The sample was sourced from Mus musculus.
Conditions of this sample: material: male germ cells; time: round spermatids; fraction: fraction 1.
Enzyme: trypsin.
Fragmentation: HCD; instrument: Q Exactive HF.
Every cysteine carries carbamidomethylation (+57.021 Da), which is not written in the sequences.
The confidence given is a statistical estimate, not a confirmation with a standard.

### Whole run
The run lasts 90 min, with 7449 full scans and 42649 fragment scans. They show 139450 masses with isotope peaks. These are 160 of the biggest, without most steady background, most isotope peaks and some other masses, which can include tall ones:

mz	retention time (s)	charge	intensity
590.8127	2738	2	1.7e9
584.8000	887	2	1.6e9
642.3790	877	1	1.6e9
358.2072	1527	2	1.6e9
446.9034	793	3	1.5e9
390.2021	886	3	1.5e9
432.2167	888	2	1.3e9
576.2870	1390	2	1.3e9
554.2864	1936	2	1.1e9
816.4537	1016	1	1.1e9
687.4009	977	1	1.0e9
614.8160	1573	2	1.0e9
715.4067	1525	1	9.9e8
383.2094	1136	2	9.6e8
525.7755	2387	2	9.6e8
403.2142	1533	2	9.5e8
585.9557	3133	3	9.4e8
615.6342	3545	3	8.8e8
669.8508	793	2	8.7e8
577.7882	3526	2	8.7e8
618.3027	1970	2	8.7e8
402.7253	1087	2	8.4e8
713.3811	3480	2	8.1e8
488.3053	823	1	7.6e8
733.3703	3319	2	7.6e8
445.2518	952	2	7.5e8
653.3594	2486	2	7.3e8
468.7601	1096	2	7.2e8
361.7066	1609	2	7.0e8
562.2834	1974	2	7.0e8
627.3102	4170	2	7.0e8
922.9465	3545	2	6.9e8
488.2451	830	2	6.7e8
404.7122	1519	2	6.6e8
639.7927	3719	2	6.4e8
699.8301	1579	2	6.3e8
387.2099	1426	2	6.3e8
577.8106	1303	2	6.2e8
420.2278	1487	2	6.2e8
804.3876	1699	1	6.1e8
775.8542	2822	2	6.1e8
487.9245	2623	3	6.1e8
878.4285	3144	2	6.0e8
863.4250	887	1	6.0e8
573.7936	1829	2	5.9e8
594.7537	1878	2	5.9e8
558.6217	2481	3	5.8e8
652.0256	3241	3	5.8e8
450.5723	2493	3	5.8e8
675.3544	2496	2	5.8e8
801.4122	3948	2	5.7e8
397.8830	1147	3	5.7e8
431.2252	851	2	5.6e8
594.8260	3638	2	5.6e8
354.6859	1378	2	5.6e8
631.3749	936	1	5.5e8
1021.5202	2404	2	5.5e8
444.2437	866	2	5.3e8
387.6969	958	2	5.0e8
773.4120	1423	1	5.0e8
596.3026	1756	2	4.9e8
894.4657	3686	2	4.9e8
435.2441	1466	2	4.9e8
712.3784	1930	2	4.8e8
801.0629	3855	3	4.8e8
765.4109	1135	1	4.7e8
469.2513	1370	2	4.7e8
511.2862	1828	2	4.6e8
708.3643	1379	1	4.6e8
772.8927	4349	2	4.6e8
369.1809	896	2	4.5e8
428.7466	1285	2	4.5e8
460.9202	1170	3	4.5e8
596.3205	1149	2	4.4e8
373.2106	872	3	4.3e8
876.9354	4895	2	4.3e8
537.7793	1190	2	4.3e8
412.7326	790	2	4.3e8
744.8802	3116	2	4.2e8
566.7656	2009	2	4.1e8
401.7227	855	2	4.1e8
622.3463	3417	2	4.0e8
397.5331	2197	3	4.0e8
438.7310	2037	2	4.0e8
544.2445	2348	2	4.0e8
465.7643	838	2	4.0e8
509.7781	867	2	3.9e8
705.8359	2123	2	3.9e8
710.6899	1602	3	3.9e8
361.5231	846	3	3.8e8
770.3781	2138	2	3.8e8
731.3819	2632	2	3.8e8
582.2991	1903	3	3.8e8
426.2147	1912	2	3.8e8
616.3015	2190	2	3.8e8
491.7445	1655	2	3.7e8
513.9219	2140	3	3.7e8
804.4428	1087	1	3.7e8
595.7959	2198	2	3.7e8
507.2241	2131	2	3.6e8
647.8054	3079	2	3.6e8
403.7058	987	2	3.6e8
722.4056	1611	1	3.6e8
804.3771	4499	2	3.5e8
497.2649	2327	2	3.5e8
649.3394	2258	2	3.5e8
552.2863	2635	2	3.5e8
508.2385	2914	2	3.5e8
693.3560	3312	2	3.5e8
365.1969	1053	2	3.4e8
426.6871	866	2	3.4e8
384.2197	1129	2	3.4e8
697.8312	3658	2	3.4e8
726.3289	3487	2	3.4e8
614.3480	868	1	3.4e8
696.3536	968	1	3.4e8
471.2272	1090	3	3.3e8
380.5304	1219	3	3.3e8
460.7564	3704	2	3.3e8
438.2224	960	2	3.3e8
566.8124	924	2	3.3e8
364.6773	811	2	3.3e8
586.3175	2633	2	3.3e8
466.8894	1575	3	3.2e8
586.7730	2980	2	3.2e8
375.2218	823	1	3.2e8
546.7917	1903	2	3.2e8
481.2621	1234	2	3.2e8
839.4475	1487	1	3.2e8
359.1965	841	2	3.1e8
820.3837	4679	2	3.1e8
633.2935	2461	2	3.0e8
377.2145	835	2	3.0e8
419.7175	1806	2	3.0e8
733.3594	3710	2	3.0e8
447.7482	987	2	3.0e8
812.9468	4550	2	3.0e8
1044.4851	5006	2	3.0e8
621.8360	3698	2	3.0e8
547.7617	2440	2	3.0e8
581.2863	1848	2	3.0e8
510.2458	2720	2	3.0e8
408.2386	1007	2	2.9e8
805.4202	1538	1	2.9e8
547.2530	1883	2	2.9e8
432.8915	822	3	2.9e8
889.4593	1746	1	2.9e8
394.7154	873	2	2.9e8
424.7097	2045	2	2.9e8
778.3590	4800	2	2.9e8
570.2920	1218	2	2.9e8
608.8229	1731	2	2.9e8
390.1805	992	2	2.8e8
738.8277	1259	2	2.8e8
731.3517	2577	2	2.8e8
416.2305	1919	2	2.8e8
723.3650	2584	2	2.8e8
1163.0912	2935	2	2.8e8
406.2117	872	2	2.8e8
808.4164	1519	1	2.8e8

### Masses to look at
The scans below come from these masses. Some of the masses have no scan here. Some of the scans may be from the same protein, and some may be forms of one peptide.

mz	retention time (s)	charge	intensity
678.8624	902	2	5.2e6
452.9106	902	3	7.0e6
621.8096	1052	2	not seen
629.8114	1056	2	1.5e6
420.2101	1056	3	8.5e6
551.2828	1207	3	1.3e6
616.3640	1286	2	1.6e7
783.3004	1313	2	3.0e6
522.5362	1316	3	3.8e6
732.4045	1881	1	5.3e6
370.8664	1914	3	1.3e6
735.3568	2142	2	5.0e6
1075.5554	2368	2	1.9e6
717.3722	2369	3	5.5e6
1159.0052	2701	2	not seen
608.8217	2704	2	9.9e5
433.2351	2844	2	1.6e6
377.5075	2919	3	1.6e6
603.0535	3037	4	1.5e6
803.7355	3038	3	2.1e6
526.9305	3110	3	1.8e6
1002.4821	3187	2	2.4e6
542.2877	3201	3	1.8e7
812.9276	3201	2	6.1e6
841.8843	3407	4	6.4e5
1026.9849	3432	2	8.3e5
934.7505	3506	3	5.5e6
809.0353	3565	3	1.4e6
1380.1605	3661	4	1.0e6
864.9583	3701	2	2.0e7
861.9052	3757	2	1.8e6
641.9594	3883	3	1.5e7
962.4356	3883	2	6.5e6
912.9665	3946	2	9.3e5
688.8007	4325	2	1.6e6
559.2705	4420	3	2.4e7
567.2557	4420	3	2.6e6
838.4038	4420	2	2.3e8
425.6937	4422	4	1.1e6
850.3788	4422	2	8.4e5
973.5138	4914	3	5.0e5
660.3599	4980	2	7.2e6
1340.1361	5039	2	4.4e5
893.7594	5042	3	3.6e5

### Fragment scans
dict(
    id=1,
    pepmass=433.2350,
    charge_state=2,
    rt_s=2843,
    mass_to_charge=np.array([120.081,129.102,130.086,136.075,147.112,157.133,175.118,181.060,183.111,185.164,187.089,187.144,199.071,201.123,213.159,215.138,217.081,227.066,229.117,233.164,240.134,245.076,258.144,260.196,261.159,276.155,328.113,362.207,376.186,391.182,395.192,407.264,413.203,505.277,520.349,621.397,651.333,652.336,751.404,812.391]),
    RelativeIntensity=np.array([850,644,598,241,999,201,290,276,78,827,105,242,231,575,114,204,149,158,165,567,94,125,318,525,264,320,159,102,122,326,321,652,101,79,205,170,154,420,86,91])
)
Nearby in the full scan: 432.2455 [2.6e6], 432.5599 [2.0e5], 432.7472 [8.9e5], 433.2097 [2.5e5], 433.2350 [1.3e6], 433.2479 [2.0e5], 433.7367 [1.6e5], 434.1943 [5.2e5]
Likeliest peptide: EDTLFLK (almost certain)
Protein: Tax1-binding protein 1 homolog (Tax1bp1, Q3UKC1)
Ion assignments:
- imm. F, 120.08
- y1-H2O, 129.10
- y1-NH3, 130.09
- y1, 147.11
- a2, 217.08
- b2-H2O, 227.07
- b2, 245.08
- y2, 260.20
- b3-H2O, 328.11
- internal TLF, 362.21
- y3, 407.26
- y4, 520.35
- y5, 621.40

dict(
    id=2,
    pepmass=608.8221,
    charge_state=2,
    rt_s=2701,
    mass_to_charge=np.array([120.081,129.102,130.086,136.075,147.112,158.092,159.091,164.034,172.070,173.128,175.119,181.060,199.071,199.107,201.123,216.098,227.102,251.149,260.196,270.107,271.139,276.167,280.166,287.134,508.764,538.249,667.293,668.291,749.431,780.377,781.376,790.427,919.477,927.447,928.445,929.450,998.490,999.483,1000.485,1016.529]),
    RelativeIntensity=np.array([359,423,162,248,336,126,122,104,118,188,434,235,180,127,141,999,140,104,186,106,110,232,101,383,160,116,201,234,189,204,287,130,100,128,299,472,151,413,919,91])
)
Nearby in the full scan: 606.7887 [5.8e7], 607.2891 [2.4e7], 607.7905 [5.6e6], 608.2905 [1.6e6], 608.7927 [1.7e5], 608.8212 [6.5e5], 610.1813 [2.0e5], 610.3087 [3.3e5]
Likeliest peptide: LSPENSITDLK (almost certain)
Protein: Centrosomal protein kizuna (Kiz, Q3UXL4)
Ion assignments:
- y1-H2O, 129.10
- y1-NH3, 130.09
- y1, 147.11
- a2, 173.13
- b2, 201.12
- y2, 260.20
- b3-H2O, 280.17
- y9^2+, 508.76
- y7, 790.43
- y8, 919.48
- y9, 1016.53

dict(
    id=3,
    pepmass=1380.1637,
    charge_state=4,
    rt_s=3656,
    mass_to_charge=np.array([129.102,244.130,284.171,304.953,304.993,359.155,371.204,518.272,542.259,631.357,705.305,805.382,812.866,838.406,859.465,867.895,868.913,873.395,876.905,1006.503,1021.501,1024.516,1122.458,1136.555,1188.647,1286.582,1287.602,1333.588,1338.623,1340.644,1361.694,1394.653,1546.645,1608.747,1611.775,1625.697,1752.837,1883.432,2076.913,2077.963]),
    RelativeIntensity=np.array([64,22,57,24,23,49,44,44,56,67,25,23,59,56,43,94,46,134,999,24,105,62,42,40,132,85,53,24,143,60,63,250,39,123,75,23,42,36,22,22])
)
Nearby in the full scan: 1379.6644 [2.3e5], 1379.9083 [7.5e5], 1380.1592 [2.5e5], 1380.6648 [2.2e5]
Likeliest peptide: no reliable match

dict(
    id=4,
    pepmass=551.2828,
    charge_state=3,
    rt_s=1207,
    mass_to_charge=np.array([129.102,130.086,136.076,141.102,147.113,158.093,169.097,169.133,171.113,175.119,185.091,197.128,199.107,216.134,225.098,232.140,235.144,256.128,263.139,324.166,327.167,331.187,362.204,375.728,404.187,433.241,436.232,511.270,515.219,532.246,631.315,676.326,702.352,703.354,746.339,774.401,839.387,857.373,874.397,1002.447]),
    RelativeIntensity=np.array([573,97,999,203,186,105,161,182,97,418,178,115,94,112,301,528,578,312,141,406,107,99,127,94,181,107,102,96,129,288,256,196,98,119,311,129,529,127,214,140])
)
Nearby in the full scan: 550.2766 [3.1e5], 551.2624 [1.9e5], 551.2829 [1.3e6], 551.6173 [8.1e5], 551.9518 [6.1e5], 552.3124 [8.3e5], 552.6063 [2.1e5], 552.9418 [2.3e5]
Likeliest peptide: PASKPTPVQDVQGDGR (almost certain)
Protein: Platelet-activating factor acetylhydrolase IB subunit alpha1 (Pafah1b3, Q61205)
Ion assignments:
- a2, 141.10
- y1-NH3, 158.09
- b2, 169.10
- y1, 175.12
- y2, 232.14
- b3, 256.13
- b7-H2O^2+, 331.19
- y4, 404.19
- b10^2+, 511.27
- y5-NH3, 515.22
- y5, 532.25
- y6, 631.32
- y7, 746.34
- y8-NH3, 857.37
- y8, 874.40

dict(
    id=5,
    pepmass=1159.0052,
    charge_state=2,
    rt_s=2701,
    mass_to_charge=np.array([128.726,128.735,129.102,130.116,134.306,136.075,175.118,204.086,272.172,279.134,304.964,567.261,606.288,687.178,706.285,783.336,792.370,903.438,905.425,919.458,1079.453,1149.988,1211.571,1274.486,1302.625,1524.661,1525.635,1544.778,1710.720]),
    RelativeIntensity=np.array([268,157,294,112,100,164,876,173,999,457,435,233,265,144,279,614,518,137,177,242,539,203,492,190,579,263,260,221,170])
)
Likeliest peptide: RGHTDTDGSESMHIWCLEGK selected as M+1 (highly likely)
Protein: Centromere protein U (Cenpu, Q8C4M7)
Ion assignments:
- y1-H2O, 129.10
- b5, 567.26
- y5, 606.29
- b13^2+, 706.29
- b7, 783.34
- y6, 792.37
- prec-NH3^2+, 1149.99
- b15, 1710.72

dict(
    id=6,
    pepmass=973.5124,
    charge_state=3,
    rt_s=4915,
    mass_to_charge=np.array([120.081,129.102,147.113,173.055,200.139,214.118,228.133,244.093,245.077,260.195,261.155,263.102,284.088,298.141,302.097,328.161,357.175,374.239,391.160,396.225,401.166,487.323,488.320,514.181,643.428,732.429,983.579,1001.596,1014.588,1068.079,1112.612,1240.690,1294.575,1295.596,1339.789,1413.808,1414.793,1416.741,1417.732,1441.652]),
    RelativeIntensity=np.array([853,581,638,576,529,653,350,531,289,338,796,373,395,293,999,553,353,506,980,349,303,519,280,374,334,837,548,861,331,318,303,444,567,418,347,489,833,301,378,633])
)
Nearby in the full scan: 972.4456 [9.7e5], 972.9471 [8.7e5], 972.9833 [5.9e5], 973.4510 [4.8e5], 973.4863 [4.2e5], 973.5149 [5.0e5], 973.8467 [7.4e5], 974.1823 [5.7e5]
Likeliest peptide: GGVNIEDVAAENPEAIVKEPIDIVEGIK (highly likely)
Protein: Succinate--CoA ligase [ADP-forming] subunit beta, mitochondrial (Sucla2, Q9Z2I9)
Ion assignments:
- y1-H2O, 129.10
- y1, 147.11
- b3, 214.12
- y2, 260.20
- internal PEA, 298.14
- b4, 328.16
- internal NIE, 357.18
- y9, 983.58
- y20^2+, 1068.08
- y10, 1112.61
- y11, 1240.69
- y12, 1339.79

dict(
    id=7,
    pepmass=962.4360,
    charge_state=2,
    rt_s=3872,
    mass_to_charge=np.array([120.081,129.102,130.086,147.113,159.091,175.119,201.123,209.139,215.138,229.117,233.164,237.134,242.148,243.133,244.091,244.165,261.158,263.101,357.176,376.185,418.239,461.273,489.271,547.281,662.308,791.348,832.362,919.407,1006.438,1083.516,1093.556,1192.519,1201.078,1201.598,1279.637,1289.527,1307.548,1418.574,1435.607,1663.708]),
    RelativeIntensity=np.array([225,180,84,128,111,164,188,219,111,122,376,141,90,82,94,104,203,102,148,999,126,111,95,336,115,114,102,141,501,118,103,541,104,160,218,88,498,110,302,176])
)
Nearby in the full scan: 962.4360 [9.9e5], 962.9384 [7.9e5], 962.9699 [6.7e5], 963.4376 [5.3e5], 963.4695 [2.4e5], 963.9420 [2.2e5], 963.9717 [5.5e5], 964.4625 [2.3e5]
Likeliest peptide: IFDLQDWSQEDERDK (almost certain)
Protein: Succinate--CoA ligase [ADP-forming] subunit beta, mitochondrial (Sucla2, Q9Z2I9)
Ion assignments:
- imm. F, 120.08
- y1-H2O, 129.10
- y1-NH3, 130.09
- y1, 147.11
- imm. W, 159.09
- internal DL-CO, 201.12
- internal DL, 229.12
- a2, 233.16
- internal LQ, 242.15
- internal QD, 244.09
- b2, 261.16
- internal FD, 263.10
- internal DLQ, 357.18
- b3, 376.19
- y3, 418.24
- a4, 461.27
- b4, 489.27
- y4, 547.28
- y5, 662.31
- y6, 791.35
- y13^2+, 832.36
- y7, 919.41
- y8, 1006.44
- y9, 1192.52
- y10-H2O, 1289.53
- y10, 1307.55
- y11-NH3, 1418.57
- y11, 1435.61
- y13, 1663.71

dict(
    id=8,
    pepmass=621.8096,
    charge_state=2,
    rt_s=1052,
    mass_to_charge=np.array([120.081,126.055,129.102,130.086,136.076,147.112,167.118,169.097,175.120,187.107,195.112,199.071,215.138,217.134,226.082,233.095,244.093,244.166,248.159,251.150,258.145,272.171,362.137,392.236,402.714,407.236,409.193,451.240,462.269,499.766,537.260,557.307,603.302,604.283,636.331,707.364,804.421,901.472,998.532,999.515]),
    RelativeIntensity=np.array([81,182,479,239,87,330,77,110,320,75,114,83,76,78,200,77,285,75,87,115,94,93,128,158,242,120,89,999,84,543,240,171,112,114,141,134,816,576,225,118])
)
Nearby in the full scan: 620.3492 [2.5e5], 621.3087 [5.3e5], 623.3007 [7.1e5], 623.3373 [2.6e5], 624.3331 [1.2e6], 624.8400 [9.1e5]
Likeliest peptide: ENPPPAVSSSTR selected as M+1 (almost certain)
Protein: BRCA1-A complex subunit RAP80 (Uimc1, Q5U5Q9)
Ion assignments:
- internal PP-CO, 167.12
- internal PA, 169.10
- y1, 175.12
- internal VS, 187.11
- internal PP, 195.11
- b2-H2O, 226.08
- b2, 244.09
- internal AVS, 258.15
- y8^2+, 402.71
- y9^2+, 451.24
- internal PPPAV, 462.27
- y10^2+, 499.77
- y5, 537.26
- y6, 636.33
- y7, 707.36
- y8, 804.42
- y9, 901.47
- y10, 998.53

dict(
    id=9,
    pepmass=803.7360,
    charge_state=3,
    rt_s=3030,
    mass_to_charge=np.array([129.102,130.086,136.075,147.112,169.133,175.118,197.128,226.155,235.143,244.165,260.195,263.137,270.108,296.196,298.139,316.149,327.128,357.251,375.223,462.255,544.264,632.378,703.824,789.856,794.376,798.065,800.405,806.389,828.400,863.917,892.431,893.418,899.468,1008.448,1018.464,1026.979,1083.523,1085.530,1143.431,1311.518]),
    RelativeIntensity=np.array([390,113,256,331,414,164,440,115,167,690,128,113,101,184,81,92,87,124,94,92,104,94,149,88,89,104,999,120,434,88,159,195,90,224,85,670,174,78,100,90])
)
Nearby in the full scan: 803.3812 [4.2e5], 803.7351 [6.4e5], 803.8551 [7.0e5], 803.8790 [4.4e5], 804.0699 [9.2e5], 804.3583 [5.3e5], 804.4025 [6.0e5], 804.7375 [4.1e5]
Likeliest peptide: RDSVGGEGDREVLLGDAGPGDLPK (highly likely)
Protein: Acetyl-coenzyme A transporter 1 (Slc33a1, Q99J27)
Ion assignments:
- y1-H2O, 129.10
- y1-NH3, 130.09
- y1, 147.11
- y2-H2O, 226.16
- y2, 244.17
- internal PGD, 270.11
- internal GPGD, 327.13
- y3, 357.25
- prec-NH3^3+, 798.07
- b16^2+, 828.40
- b17^2+, 863.92
- b18^2+, 892.43
- b21-NH3^2+, 1018.46
- b21^2+, 1026.98
- b22^2+, 1083.52

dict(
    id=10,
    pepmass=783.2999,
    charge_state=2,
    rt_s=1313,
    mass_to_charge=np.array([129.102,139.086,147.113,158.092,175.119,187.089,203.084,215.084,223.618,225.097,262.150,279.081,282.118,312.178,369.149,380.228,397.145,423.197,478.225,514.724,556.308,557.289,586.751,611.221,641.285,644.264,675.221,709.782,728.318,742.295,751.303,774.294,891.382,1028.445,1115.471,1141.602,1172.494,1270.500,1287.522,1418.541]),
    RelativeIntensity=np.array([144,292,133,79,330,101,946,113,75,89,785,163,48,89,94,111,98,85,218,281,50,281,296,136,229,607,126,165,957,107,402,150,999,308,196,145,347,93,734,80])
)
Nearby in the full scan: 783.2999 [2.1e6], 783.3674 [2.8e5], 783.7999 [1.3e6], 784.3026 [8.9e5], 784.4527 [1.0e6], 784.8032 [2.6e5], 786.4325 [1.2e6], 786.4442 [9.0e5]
Likeliest peptide: M(ox)MN(deam)GSHYSYSESR (highly likely); alternatively MM(ox)N(deam)GSHYSYSESR (less likely)
The peaks do not settle the modification site.
Protein: Parkinson disease protein 7 homolog (Park7, Q99LX0)
Ion assignments (top candidate):
- y1-NH3, 158.09
- y1, 175.12
- b2-CH4SO, 215.08
- internal SH, 225.10
- y2, 262.15
- b2, 279.08
- internal GSH, 282.12
- internal N(deam)GSH, 397.15
- y4, 478.23
- y8^2+, 514.72
- y10^2+, 586.75
- b6-CH4SO, 611.22
- y5, 641.29
- y11^2+, 644.26
- b6, 675.22
- y12^2+, 709.78
- y6, 728.32
- prec-CH4SO^2+, 751.30
- prec-H2O^2+, 774.29
- y7, 891.38
- y8, 1028.45
- y9, 1115.47
- y10, 1172.49
- y11-NH3, 1270.50
- y11, 1287.52

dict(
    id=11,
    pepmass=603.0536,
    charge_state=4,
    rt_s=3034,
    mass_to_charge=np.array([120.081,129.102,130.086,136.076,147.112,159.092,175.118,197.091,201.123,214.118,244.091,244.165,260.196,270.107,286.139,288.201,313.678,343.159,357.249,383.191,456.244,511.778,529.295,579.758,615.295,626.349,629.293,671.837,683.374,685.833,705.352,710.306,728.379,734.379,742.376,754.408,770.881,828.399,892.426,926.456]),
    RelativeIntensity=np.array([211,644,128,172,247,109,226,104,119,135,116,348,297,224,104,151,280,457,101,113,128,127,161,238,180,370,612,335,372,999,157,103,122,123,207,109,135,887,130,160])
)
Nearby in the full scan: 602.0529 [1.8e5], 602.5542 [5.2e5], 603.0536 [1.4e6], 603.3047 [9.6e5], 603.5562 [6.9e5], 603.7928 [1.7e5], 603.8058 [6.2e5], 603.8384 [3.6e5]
Same neutral mass as scan 9, at another charge and at about the same time. Recurring here: scan 9's b16^2+, b18^2+, y1, y2 and y3.
Likeliest peptide: RDSVGGEGDREVLLGDAGPGDLPK (almost certain)
Protein: Acetyl-coenzyme A transporter 1 (Slc33a1, Q99J27)
Ion assignments:
- y1-H2O, 129.10
- y1-NH3, 130.09
- y1, 147.11
- internal VGG, 214.12
- internal GGE, 244.09
- y2, 244.17
- internal PGD, 270.11
- internal LGD, 286.14
- y6^2+, 313.68
- internal VGGE, 343.16
- y3, 357.25
- internal PGDL, 383.19
- y5, 529.30
- b11^2+, 579.76
- y6, 626.35
- b12^2+, 629.29
- y7, 683.37
- b13^2+, 685.83
- b14^2+, 742.38
- y8, 754.41
- b15^2+, 770.88
- b16^2+, 828.40
- b18^2+, 892.43
- y10, 926.46

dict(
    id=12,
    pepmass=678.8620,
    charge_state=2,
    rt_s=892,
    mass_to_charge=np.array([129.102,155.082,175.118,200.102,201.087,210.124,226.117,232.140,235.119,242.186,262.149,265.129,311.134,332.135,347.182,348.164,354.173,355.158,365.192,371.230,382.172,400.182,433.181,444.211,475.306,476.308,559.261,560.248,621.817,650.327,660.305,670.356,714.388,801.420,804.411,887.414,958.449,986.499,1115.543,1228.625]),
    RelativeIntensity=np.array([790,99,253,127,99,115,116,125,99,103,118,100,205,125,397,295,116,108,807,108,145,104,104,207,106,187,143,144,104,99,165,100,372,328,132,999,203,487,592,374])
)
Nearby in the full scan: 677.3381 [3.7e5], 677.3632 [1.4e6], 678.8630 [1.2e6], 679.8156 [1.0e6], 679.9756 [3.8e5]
Likeliest peptide: KLEGQSPQQVSR (almost certain)
Protein: Tax1-binding protein 1 homolog (Tax1bp1, Q3UKC1)
Ion assignments:
- y1, 175.12
- b2, 242.19
- y2, 262.15
- b3, 371.23
- prec-NH3^2+, 670.36
- y6, 714.39
- y7, 801.42
- y9, 986.50
- y10, 1115.54
- y11, 1228.63

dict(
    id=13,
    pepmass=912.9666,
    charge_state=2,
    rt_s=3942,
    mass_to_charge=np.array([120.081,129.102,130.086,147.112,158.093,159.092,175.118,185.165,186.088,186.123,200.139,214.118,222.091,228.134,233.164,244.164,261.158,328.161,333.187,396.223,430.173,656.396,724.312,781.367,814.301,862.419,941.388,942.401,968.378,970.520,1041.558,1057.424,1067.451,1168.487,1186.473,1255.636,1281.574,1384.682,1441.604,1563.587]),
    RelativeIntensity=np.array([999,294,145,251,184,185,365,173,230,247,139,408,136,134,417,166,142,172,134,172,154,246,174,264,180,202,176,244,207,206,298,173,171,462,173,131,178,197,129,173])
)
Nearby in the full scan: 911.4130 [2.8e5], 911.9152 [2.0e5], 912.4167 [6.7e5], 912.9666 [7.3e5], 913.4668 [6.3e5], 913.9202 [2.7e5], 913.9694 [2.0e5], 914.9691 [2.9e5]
Against scan 6, this peptide measures about 1093.60 Da lighter. Recurring here: scan 6's b3, b4 and y1.
Likeliest peptide: GGVNIEDVAAENPEAIVK (highly likely)
Protein: Succinate--CoA ligase [ADP-forming] subunit beta, mitochondrial (Sucla2, Q9Z2I9)
Ion assignments:
- y1-H2O, 129.10
- y1-NH3, 130.09
- y1, 147.11
- a3, 186.12
- b3, 214.12
- b4, 328.16
- y6, 656.40
- y9, 970.52
- y10, 1041.56
- y13, 1384.68

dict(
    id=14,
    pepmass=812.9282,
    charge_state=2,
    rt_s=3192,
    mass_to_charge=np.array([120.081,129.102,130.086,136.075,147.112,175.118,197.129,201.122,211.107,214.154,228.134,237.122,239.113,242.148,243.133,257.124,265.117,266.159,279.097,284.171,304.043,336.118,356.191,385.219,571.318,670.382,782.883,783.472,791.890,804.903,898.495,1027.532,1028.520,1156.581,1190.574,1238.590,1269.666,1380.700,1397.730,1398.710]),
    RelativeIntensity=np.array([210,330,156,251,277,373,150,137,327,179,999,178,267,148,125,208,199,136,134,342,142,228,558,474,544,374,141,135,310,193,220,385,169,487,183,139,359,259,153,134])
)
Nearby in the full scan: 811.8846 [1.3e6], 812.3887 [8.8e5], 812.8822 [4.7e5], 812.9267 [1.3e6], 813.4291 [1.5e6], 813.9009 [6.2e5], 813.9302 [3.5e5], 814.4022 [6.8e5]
Likeliest peptide: VQQLEEDIVSVTHK (almost certain)
Protein: Tax1-binding protein 1 homolog (Tax1bp1, Q3UKC1)
Ion assignments:
- y1-H2O, 129.10
- y1-NH3, 130.09
- y1, 147.11
- internal VT, 201.12
- b2-NH3, 211.11
- internal QL-CO, 214.15
- b2, 228.13
- internal TH, 239.11
- internal QL, 242.15
- internal LE, 243.13
- internal QQ, 257.12
- y2-H2O, 266.16
- y2, 284.17
- b3, 356.19
- y3, 385.22
- y5, 571.32
- y6, 670.38
- y7, 783.47
- y8, 898.50
- y9, 1027.53
- y10, 1156.58
- y11, 1269.67
- y12-NH3, 1380.70
- y12, 1397.73

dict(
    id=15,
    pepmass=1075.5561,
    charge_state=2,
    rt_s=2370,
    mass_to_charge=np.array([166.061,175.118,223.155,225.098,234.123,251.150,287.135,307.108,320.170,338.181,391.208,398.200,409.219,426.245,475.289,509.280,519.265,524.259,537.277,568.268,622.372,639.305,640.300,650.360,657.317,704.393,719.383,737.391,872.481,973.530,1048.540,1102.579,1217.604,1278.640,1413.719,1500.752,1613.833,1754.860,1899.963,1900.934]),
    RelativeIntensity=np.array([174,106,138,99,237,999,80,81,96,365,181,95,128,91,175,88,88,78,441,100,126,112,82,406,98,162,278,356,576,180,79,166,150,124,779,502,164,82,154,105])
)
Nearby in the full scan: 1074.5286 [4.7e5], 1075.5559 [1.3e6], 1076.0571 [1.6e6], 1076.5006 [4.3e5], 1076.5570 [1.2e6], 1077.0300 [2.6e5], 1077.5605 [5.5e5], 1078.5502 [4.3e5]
Likeliest peptide: LHSAQLSPVDETPATQSQLK (almost certain)
Protein: Centromere protein U (Cenpu, Q8C4M7)
Ion assignments:
- a2, 223.16
- internal HS, 225.10
- b2, 251.15
- internal SAQ, 287.14
- b3-H2O, 320.17
- b3, 338.18
- b4-H2O, 391.21
- internal PATQ, 398.20
- b4, 409.22
- y4, 475.29
- a5, 509.28
- b5-H2O, 519.27
- b5, 537.28
- b6, 650.36
- y6, 704.39
- b7-H2O, 719.38
- b7, 737.39
- y8, 872.48
- y9, 973.53
- b10, 1048.54
- y10, 1102.58
- y11, 1217.60
- b12, 1278.64
- y13, 1413.72
- y14, 1500.75
- y15, 1613.83
- y18, 1899.96

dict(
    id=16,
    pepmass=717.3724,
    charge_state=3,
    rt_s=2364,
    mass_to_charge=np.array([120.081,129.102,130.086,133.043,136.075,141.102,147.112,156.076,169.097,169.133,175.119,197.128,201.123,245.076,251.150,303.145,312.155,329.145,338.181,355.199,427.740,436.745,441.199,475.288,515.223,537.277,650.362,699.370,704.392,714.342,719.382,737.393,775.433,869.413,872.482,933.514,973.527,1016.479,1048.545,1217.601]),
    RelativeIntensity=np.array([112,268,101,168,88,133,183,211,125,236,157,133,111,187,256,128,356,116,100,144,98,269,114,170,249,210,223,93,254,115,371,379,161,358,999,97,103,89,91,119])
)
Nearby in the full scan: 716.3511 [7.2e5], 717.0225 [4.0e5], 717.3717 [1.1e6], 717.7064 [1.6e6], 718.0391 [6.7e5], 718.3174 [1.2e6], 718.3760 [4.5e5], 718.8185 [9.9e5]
Same neutral mass as scan 15, at another charge and at about the same time. The peaks in common include that scan's b6, b7, b10, y4, y6, y8, y9 and y11.
Likeliest peptide: LHSAQLSPVDETPATQSQLK (almost certain)
Protein: Centromere protein U (Cenpu, Q8C4M7)
Ion assignments:
- y1-H2O, 129.10
- y1-NH3, 130.09
- internal PA-CO, 141.10
- y1, 147.11
- internal PA, 169.10
- internal PV-CO, 169.13
- internal PV, 197.13
- internal LS, 201.12
- internal DE, 245.08
- b2, 251.15
- internal PVD, 312.16
- b3, 338.18
- y8-H2O^2+, 427.74
- y8^2+, 436.75
- internal PVDE, 441.20
- y4, 475.29
- b5, 537.28
- b6, 650.36
- y6, 704.39
- b7-H2O, 719.38
- b7, 737.39
- y7, 775.43
- y8, 872.48
- b9, 933.51
- y9, 973.53
- b10, 1048.55
- y11, 1217.60

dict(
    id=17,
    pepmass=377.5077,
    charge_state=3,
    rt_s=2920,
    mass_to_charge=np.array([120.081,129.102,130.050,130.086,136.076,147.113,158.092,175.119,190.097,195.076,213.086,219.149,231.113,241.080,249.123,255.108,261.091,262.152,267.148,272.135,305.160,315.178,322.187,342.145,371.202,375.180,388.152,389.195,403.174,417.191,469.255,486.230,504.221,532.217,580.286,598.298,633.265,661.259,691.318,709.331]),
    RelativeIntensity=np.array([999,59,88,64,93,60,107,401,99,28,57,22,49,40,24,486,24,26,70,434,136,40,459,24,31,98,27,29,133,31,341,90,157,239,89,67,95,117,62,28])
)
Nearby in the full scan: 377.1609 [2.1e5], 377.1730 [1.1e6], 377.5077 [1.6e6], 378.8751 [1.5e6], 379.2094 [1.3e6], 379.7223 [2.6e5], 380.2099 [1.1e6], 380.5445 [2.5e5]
Likeliest peptide: DRMEEFFR selected as M+1 (almost certain)
Protein: Zona pellucida-binding protein 2 (Zpbp2, Q6X786)
Ion assignments:
- imm. F, 120.08
- y1-NH3, 158.09
- y1, 175.12
- b2-NH3, 255.11
- internal ME, 261.09
- b2, 272.14
- y2-NH3, 305.16
- y2, 322.19
- a3, 375.18
- b3, 403.17
- internal RME, 417.19
- y3, 469.26
- a4, 504.22
- b4, 532.22
- y4-H2O, 580.29
- y4, 598.30
- a5, 633.27
- b5, 661.26
- y5-H2O, 709.33

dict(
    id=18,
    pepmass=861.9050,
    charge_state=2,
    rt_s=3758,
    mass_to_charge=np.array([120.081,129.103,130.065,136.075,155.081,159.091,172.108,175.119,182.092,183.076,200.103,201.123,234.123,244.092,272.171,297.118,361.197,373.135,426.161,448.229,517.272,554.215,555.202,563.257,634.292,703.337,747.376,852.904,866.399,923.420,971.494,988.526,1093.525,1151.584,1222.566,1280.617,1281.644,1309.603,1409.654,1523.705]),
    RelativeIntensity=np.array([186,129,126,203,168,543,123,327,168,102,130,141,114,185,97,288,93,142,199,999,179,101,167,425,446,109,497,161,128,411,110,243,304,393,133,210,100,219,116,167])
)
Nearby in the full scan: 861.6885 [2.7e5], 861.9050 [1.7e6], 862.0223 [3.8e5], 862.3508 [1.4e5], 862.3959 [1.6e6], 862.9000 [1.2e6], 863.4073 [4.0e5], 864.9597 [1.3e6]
Likeliest peptide: QANEEYQILAN(deam)SWR (almost certain)
Protein: Dolichyl-diphosphooligosaccharide--protein glycosyltransferase subunit TUSC3 (Tusc3, Q8BTV1)
Ion assignments:
- imm. Y, 136.08
- imm. W, 159.09
- a2, 172.11
- y1, 175.12
- b2-H2O, 182.09
- b2-NH3, 183.08
- b2, 200.10
- internal NE, 244.09
- b3-NH3, 297.12
- y2, 361.20
- internal NEE, 373.14
- b4-NH3, 426.16
- y3, 448.23
- b5-H2O, 554.22
- b5-NH3, 555.20
- y4, 563.26
- y5, 634.29
- y6, 747.38
- prec-H2O^2+, 852.90
- y8-NH3, 971.49
- y8, 988.53
- y9, 1151.58
- y10, 1280.62
- y11, 1409.65
- y12, 1523.71

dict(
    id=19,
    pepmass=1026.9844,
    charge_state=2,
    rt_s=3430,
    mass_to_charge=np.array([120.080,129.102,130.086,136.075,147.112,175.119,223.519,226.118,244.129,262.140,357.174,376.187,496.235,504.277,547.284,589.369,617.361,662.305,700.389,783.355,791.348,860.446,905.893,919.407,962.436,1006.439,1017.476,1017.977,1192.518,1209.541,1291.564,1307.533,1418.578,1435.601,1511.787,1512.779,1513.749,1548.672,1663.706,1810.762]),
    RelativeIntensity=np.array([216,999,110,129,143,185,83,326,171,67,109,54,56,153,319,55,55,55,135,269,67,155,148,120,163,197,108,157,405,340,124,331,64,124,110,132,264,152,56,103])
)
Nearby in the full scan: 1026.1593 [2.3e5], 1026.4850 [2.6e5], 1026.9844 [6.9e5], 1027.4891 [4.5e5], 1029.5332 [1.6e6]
Likeliest peptide: KIFDLQDWSQEDERDK selected as M+1 (almost certain)
Protein: Succinate--CoA ligase [ADP-forming] subunit beta, mitochondrial (Sucla2, Q9Z2I9)
Ion assignments:
- imm. F, 120.08
- y1-H2O, 129.10
- y1-NH3, 130.09
- y1, 147.11
- y2-H2O, 244.13
- y2, 262.14
- internal DLQ, 357.17
- internal IFD, 376.19
- b4, 504.28
- y4, 547.28
- a5, 589.37
- b5, 617.36
- y5, 662.31
- y6, 791.35
- b7, 860.45
- y14^2+, 905.89
- y7, 919.41
- y15^2+, 962.44
- y8, 1006.44
- prec-H2O^2+, 1017.48
- prec-NH3^2+, 1017.98
- y9, 1192.52
- y10, 1307.53
- y11-NH3, 1418.58
- y11, 1435.60
- y12, 1548.67
- y13, 1663.71
- y14, 1810.76

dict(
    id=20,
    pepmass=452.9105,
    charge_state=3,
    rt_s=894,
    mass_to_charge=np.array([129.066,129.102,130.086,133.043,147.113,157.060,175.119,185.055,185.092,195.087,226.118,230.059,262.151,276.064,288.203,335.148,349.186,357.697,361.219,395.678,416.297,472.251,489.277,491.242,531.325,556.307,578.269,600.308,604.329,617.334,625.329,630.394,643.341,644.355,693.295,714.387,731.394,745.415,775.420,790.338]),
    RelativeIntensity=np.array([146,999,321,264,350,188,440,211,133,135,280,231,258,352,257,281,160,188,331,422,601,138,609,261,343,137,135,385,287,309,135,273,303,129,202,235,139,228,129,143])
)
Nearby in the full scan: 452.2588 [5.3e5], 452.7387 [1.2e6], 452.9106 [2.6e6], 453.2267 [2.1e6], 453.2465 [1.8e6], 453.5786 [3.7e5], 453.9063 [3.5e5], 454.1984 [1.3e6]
The same neutral mass as scan 12, at another charge and at about the same time. The peaks in common include scan 12's y1, y2 and y6.
Likeliest peptide: KLEGQSPQQVSR (almost certain)
Protein: Tax1-binding protein 1 homolog (Tax1bp1, Q3UKC1)
Ion assignments:
- y1, 175.12
- y2, 262.15
- y6-NH3^2+, 349.19
- y6^2+, 357.70
- y3, 361.22
- y4-NH3, 472.25
- y4, 489.28
- b5, 556.31
- y5-NH3, 600.31
- y5, 617.33
- b6-H2O, 625.33
- b6, 643.34
- y6, 714.39

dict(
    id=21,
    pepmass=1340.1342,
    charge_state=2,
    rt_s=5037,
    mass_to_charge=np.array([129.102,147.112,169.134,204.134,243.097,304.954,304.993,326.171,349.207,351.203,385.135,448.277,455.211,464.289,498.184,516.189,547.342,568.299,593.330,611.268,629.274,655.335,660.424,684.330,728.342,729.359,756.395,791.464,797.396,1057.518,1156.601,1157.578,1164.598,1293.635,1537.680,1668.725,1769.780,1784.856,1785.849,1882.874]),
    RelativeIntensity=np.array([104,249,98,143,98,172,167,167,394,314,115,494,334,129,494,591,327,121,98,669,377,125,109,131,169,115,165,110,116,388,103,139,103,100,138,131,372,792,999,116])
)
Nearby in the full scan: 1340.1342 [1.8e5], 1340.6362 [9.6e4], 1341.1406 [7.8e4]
Likeliest peptide: AASPVEELLTMEDEGNSDMLVVTTK (almost certain)
Protein: Tax1-binding protein 1 homolog (Tax1bp1, Q3UKC1)
Ion assignments:
- y1-H2O, 129.10
- y1, 147.11
- internal PVE, 326.17
- y3, 349.21
- y4, 448.28
- internal PVEE, 455.21
- y5, 547.34
- internal PVEEL, 568.30
- y6, 660.42
- b7, 684.33
- y7, 791.46
- b8, 797.40
- y11, 1164.60
- y12, 1293.64
- y14, 1537.68
- y15, 1668.73
- y16, 1769.78
- y17, 1882.87

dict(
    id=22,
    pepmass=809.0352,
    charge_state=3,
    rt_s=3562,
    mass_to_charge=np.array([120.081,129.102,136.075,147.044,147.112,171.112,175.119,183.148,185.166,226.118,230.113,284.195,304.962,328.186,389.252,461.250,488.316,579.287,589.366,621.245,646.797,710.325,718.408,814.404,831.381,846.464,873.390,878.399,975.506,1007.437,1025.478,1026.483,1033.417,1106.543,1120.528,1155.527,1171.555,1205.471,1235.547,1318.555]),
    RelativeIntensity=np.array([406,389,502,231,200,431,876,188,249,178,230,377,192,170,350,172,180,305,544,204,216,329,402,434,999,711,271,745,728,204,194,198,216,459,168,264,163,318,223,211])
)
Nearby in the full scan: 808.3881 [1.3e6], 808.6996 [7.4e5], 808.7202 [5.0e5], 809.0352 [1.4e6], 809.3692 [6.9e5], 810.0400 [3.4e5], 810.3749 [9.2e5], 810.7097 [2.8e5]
Likeliest peptide: IEQHAMYCN(deam)GLMEQETVLTR selected as M+1 (highly likely)
Protein: BRCA1-A complex subunit RAP80 (Uimc1, Q5U5Q9)
Ion assignments:
- imm. Y, 136.08
- internal GL, 171.11
- y1, 175.12
- y3, 389.25
- y4, 488.32
- b5, 579.29
- y5, 589.37
- b6, 710.33
- y6, 718.41
- y7, 846.46
- b7, 873.39
- y8, 975.51
- b8, 1033.42
- y9, 1106.54
- b10, 1205.47
- b11, 1318.56

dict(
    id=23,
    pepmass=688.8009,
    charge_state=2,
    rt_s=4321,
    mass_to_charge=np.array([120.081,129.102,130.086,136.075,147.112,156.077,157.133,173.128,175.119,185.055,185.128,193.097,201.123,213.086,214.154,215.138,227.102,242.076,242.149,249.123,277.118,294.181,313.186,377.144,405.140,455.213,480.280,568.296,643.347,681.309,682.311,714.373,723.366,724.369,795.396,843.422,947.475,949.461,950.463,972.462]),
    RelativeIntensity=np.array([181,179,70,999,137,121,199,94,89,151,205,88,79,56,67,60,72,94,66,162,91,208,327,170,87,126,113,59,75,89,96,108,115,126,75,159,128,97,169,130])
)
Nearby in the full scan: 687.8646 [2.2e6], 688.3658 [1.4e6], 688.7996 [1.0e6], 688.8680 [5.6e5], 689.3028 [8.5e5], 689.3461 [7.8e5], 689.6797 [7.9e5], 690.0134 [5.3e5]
Likeliest peptide: SN(-nh3)GYEEAYSVFK (more likely than not)
Protein: Platelet-activating factor acetylhydrolase IB subunit beta (Pafah1b1, P63005), if the peptide is right
Ion assignments:
- imm. F, 120.08
- y1-H2O, 129.10
- y1-NH3, 130.09
- imm. Y, 136.08
- y1, 147.11
- b2, 185.06
- b3, 242.08
- y2, 294.18
- a4, 377.14
- b4, 405.14
- y4, 480.28
- y5, 643.35
- y6, 714.37
- y7, 843.42
- y8, 972.46

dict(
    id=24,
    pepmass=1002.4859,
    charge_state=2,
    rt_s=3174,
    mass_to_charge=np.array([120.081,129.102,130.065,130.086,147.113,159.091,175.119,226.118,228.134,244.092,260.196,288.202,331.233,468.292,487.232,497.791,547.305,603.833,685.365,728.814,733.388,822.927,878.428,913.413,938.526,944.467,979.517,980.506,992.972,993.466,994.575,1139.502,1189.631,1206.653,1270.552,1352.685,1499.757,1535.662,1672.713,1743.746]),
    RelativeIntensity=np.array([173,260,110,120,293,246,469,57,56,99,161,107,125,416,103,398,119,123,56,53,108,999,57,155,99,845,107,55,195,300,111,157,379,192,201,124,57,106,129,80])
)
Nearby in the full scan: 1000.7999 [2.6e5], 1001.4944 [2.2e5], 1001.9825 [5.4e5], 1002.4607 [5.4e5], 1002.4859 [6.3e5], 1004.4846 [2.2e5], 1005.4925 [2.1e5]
Likeliest peptide: DGADGAFYPDEIQRPPVR selected as M+1 (highly likely)
Protein: Tax1-binding protein 1 homolog (Tax1bp1, Q3UKC1)
Ion assignments:
- imm. F, 120.08
- y1, 175.12
- b3, 244.09
- y4, 468.29
- y10^2+, 603.83
- y11^2+, 685.37
- y14^2+, 822.93
- y17^2+, 944.47
- prec-H2O^2+, 992.97
- prec-NH3^2+, 993.47
- y8, 994.58
- y10-NH3, 1189.63
- y10, 1206.65
- y11-NH3, 1352.69
- y12-NH3, 1499.76
- b14, 1535.66

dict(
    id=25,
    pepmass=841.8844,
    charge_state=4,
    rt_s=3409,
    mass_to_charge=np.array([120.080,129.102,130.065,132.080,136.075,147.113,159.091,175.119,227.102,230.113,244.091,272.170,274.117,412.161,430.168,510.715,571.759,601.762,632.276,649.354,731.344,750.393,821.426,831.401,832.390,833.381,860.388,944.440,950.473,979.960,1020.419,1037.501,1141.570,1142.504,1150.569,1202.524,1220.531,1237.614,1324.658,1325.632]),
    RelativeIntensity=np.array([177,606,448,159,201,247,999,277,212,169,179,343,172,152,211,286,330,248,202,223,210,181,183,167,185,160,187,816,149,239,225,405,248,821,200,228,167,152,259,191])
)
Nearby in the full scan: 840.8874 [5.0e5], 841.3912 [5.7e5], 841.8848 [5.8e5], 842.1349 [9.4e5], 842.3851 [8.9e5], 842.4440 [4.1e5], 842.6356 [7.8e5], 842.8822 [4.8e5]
Likeliest peptide: EHEHVVECISWAPESSYSSISEATGSETKK (almost certain)
Protein: Platelet-activating factor acetylhydrolase IB subunit beta (Pafah1b1, P63005)
Ion assignments:
- y1-H2O, 129.10
- imm. Y, 136.08
- y1, 147.11
- imm. W, 159.09
- internal PE, 227.10
- internal ATG, 230.11
- internal SW, 274.12
- b8^2+, 510.72
- b10-H2O^2+, 601.76
- b5, 632.28
- y6, 649.35
- b6, 731.34
- y7, 750.39
- y8, 821.43
- y16^2+, 831.40
- a7, 832.39
- b7, 860.39
- y18^2+, 944.44
- y9, 950.47
- y19^2+, 979.96
- b8, 1020.42
- y10, 1037.50
- b10-H2O, 1202.52
- b10, 1220.53
- y12, 1237.61
- y13, 1324.66

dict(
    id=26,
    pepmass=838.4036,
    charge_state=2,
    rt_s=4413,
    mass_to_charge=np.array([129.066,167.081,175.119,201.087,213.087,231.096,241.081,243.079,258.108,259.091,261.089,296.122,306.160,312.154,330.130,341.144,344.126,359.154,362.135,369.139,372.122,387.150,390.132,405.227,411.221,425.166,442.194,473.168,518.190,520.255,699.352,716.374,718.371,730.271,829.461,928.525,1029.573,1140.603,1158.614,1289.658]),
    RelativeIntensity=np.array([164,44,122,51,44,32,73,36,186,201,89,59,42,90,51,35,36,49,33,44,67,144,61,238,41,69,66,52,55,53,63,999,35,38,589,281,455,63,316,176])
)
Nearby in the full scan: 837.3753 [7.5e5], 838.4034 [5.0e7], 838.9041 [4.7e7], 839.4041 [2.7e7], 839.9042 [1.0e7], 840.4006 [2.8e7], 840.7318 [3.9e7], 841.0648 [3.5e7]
Likeliest peptide: GAEEMETVIPVDVMR (almost certain)
Protein: Parkinson disease protein 7 homolog (Park7, Q99LX0)
Ion assignments:
- b2, 129.07
- y1, 175.12
- internal AE, 201.09
- internal ET-H2O, 213.09
- internal ET, 231.10
- internal EE-H2O, 241.08
- internal EM-H2O, 243.08
- b3, 258.11
- internal EE, 259.09
- internal EM, 261.09
- y2, 306.16
- internal PVD, 312.15
- internal AEE, 330.13
- internal MET-H2O, 344.13
- a4, 359.15
- internal MET, 362.14
- b4-H2O, 369.14
- internal EEM-H2O, 372.12
- b4, 387.15
- internal EEM, 390.13
- y3, 405.23
- internal PVDV, 411.22
- b5, 518.19
- y4, 520.26
- y6-NH3, 699.35
- y6, 716.37
- b7-H2O, 730.27
- y7, 829.46
- y8, 928.53
- y9, 1029.57
- y10-H2O, 1140.60
- y10, 1158.61
- y11, 1289.66

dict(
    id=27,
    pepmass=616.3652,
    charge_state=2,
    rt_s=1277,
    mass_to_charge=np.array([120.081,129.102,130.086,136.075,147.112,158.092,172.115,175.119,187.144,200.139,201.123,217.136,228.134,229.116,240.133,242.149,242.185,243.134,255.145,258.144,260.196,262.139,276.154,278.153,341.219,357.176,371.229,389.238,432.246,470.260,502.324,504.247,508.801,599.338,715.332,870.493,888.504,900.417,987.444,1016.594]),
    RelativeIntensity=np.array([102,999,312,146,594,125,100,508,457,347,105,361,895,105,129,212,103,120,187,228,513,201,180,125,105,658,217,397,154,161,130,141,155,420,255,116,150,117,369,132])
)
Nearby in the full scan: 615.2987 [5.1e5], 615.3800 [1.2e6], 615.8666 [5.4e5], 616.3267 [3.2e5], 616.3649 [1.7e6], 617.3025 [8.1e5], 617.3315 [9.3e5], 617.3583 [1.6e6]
Likeliest peptide: TLKEKEELLK selected as M+1 (almost certain)
Protein: Tax1-binding protein 1 homolog (Tax1bp1, Q3UKC1)
Ion assignments:
- y1-H2O, 129.10
- y1-NH3, 130.09
- y1, 147.11
- a2, 187.14
- y2-H2O, 242.19
- y2, 260.20
- y6-H2O^2+, 371.23
- y4, 502.32
- y8^2+, 508.80
- y7-H2O, 870.49
- y7, 888.50
- y8, 1016.59

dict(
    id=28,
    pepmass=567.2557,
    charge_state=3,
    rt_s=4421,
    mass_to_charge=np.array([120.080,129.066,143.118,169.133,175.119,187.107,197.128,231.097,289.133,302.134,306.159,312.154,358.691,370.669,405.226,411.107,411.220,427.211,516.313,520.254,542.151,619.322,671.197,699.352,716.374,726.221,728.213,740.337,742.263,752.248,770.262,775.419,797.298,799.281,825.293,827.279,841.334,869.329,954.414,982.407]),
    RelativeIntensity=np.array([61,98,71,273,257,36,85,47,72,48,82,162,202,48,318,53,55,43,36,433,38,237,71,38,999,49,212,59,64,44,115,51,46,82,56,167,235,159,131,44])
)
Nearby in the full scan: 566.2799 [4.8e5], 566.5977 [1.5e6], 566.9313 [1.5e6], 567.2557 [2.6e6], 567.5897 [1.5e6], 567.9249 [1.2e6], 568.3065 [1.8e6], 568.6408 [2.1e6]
Compared with scan 26, this peptide measures about 23.95 Da heavier. Shared peaks include scan 26's b2, y1, y2, y3, y4 and y6. Shifted by that mass: that scan's b4 to 411.11, b5 to 542.15.
Likeliest peptide: GAEEMETVIPVDVMR with an aluminium ion in place of three protons (+23.958 Da); the site is not settled (highly likely)
Protein: Parkinson disease protein 7 homolog (Park7, Q99LX0)
Ion assignments:
- b2, 129.07
- internal PV-CO, 169.13
- y1, 175.12
- internal PV, 197.13
- internal ET, 231.10
- y2-NH3, 289.13
- y2, 306.16
- internal PVD, 312.15
- y6^2+, 358.69
- y3, 405.23
- b4, 411.11
- internal PVDV, 411.22
- y4, 520.25
- b5, 542.15
- y5, 619.32
- b6, 671.20
- y6-NH3, 699.35
- y6, 716.37

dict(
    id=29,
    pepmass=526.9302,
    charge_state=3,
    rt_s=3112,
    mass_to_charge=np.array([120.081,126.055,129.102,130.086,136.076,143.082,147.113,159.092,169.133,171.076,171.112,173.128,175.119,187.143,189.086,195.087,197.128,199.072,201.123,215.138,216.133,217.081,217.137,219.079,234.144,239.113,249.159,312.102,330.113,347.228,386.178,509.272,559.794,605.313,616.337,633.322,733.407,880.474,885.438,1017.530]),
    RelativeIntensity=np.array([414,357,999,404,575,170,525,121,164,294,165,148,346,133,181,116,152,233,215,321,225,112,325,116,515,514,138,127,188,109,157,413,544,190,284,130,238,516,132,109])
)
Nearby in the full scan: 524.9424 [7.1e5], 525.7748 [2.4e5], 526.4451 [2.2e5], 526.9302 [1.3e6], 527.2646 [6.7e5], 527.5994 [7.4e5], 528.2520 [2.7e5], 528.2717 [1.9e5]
Likeliest peptide: ESMITHFKEEISK (almost certain)
Protein: Tax1-binding protein 1 homolog (Tax1bp1, Q3UKC1)
Ion assignments:
- imm. F, 120.08
- y1-H2O, 129.10
- y1-NH3, 130.09
- y1, 147.11
- internal IS-CO, 173.13
- internal IT-CO, 187.14
- a2, 189.09
- internal IT-H2O, 197.13
- b2-H2O, 199.07
- internal IS, 201.12
- internal IT, 215.14
- y2-H2O, 216.13
- b2, 217.08
- internal SM, 219.08
- y2, 234.14
- internal TH, 239.11
- b3-H2O, 330.11
- y3, 347.23
- y8^2+, 509.27
- y9^2+, 559.79
- y5, 605.31
- y10^2+, 616.34
- y6, 733.41
- y7, 880.47
- y8, 1017.53

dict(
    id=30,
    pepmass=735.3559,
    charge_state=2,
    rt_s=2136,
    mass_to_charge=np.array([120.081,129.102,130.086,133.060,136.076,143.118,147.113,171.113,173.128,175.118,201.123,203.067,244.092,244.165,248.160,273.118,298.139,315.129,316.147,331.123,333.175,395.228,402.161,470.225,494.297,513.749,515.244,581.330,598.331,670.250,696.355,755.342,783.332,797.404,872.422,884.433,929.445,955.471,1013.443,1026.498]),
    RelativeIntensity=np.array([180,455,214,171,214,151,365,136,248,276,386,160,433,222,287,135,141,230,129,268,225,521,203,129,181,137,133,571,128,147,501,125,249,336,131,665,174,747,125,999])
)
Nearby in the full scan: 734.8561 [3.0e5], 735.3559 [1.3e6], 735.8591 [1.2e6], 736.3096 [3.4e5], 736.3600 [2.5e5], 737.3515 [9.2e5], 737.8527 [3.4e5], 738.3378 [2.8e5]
Likeliest peptide: LSDQAASTN(deam)SVFTK (almost certain)
Protein: Tax1-binding protein 1 homolog (Tax1bp1, Q3UKC1)
Ion assignments:
- imm. F, 120.08
- y1-H2O, 129.10
- y1-NH3, 130.09
- y1, 147.11
- a2, 173.13
- b2, 201.12
- internal SD, 203.07
- internal DQ, 244.09
- y2, 248.16
- b3-H2O, 298.14
- internal DQA, 315.13
- b3, 316.15
- internal SDQ, 331.12
- y3, 395.23
- internal SDQA, 402.16
- y4, 494.30
- b5, 515.24
- y5, 581.33
- y6, 696.36
- y7, 797.40
- y8, 884.43
- y9, 955.47
- y10, 1026.50

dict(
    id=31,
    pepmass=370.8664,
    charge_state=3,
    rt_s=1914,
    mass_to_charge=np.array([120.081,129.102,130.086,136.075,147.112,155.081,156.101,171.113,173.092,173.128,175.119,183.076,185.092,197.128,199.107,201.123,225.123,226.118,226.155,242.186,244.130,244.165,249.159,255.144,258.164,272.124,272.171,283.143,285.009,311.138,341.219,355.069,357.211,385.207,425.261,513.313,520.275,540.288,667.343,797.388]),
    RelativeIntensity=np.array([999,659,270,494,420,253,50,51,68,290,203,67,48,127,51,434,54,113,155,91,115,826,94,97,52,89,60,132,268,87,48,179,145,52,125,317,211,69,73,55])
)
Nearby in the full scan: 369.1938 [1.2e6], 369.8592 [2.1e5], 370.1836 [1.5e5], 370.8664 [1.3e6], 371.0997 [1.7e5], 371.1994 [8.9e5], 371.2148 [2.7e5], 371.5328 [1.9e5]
Likeliest peptide: SILGAEN(deam)HLR (more likely than not)
Protein: Centromere protein U (Cenpu, Q8C4M7), if the peptide is right
Ion assignments:
- a2, 173.13
- y1, 175.12
- b2, 201.12
- y3, 425.26
- y4, 540.29
- y7, 797.39

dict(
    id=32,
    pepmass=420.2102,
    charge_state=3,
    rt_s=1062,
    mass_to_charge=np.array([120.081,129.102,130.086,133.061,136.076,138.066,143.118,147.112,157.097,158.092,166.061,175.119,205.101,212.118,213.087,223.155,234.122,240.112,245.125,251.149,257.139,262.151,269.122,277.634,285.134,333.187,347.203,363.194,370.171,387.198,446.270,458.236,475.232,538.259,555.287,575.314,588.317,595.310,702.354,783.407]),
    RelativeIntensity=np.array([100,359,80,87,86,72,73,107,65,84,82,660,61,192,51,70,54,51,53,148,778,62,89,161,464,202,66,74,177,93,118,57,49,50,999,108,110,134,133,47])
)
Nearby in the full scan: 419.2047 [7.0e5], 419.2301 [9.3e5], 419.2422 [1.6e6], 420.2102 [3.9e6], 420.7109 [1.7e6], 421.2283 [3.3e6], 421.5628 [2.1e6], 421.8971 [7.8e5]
Likeliest peptide: DKTMADLHTAR (highly likely)
Protein: Tax1-binding protein 1 homolog (Tax1bp1, Q3UKC1)
Ion assignments:
- y1-NH3, 158.09
- y1, 175.12
- y4-NH3^2+, 234.12
- y3, 347.20
- y7, 783.41

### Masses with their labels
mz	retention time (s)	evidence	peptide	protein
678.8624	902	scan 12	KLEGQSPQQVSR	Tax1bp1
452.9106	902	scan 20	KLEGQSPQQVSR	Tax1bp1
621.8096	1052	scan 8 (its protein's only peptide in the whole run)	ENPPPAVSSSTR selected as M+1	Uimc1 (rests on one peptide)
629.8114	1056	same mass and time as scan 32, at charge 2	DKTMADLHTAR	Tax1bp1
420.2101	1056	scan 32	DKTMADLHTAR	Tax1bp1
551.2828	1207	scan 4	PASKPTPVQDVQGDGR	Pafah1b3
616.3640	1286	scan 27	TLKEKEELLK selected as M+1	Tax1bp1
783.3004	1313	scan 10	M(ox)MN(deam)GSHYSYSESR (site uncertain)	Park7
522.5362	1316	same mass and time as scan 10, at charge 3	M(ox)MN(deam)GSHYSYSESR (site uncertain)	Park7
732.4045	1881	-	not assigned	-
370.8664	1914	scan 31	SILGAEN(deam)HLR (uncertain)	Cenpu, if the peptide is right
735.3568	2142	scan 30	LSDQAASTN(deam)SVFTK	Tax1bp1
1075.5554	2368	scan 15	LHSAQLSPVDETPATQSQLK	Cenpu
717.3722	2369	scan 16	LHSAQLSPVDETPATQSQLK	Cenpu
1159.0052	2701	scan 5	RGHTDTDGSESMHIWCLEGK selected as M+1	Cenpu
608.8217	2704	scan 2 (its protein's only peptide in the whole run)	LSPENSITDLK	Kiz (rests on one peptide)
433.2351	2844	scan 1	EDTLFLK	Tax1bp1
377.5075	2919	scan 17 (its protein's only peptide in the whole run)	DRMEEFFR selected as M+1	Zpbp2 (rests on one peptide)
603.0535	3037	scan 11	RDSVGGEGDREVLLGDAGPGDLPK	Slc33a1
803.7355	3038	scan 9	RDSVGGEGDREVLLGDAGPGDLPK	Slc33a1
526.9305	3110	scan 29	ESMITHFKEEISK	Tax1bp1
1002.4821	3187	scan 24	DGADGAFYPDEIQRPPVR selected as M+1	Tax1bp1
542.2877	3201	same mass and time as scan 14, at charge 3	VQQLEEDIVSVTHK	Tax1bp1
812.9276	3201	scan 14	VQQLEEDIVSVTHK	Tax1bp1
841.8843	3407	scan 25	EHEHVVECISWAPESSYSSISEATGSETKK	Pafah1b1
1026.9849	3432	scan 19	KIFDLQDWSQEDERDK selected as M+1	Sucla2
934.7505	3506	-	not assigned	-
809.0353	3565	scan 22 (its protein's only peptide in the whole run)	IEQHAMYCN(deam)GLMEQETVLTR selected as M+1	Uimc1 (rests on one peptide)
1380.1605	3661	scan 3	not assigned	-
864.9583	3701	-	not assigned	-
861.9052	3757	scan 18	QANEEYQILAN(deam)SWR	Tusc3
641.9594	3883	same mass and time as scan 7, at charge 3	IFDLQDWSQEDERDK	Sucla2
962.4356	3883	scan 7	IFDLQDWSQEDERDK	Sucla2
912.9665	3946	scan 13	GGVNIEDVAAENPEAIVK	Sucla2
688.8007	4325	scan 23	SN(-nh3)GYEEAYSVFK (uncertain)	Pafah1b1, if the peptide is right
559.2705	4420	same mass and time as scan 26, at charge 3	GAEEMETVIPVDVMR	Park7
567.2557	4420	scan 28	GAEEMETVIPVDVMR and an aluminium ion in place of three protons (+23.958 Da), position not fixed by the fragments	Park7
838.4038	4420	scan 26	GAEEMETVIPVDVMR	Park7
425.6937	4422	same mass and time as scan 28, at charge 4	GAEEMETVIPVDVMR and an aluminium ion in place of three protons (+23.958 Da), position not fixed by the fragments	Park7
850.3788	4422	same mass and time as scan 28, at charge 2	GAEEMETVIPVDVMR, carrying an aluminium ion in place of three protons (+23.958 Da) at an undetermined site	Park7
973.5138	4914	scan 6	GGVNIEDVAAENPEAIVKEPIDIVEGIK	Sucla2
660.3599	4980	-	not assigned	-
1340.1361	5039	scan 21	AASPVEELLTMEDEGNSDMLVVTTK	Tax1bp1
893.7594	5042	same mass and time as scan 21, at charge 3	AASPVEELLTMEDEGNSDMLVVTTK	Tax1bp1

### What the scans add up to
- Scans 1, 12, 14, 20, 21, 24, 27, 29, 30 and 32: 9 peptides of Tax1-binding protein 1 homolog (Tax1bp1, Q3UKC1). These scans cover residues 122-146, 157-166, 231-244, 312-324, 347-353, 385-395, 466-479, 627-638 and 673-690 of its 814 residues.
- Scans 5, 15 and 16: 2 peptides of Centromere protein U (Cenpu, Q8C4M7). These scans cover residues 180-199 and 216-235 of its 410 residues. Scan 31 may belong here too.
- Scans 6, 7, 13 and 19: 4 peptides of Succinate--CoA ligase [ADP-forming] subunit beta, mitochondrial (Sucla2, Q9Z2I9). These scans cover residues 188-215 and 287-302 of its 463 residues.
- Scans 8 and 22: 2 peptides of BRCA1-A complex subunit RAP80 (Uimc1, Q5U5Q9). These scans cover residues 499-510 and 525-544 of its 727 residues.
- Scans 10, 26 and 28: 2 peptides of Parkinson disease protein 7 homolog (Park7, Q99LX0). These scans cover residues 13-27 and 133-145 of its 189 residues.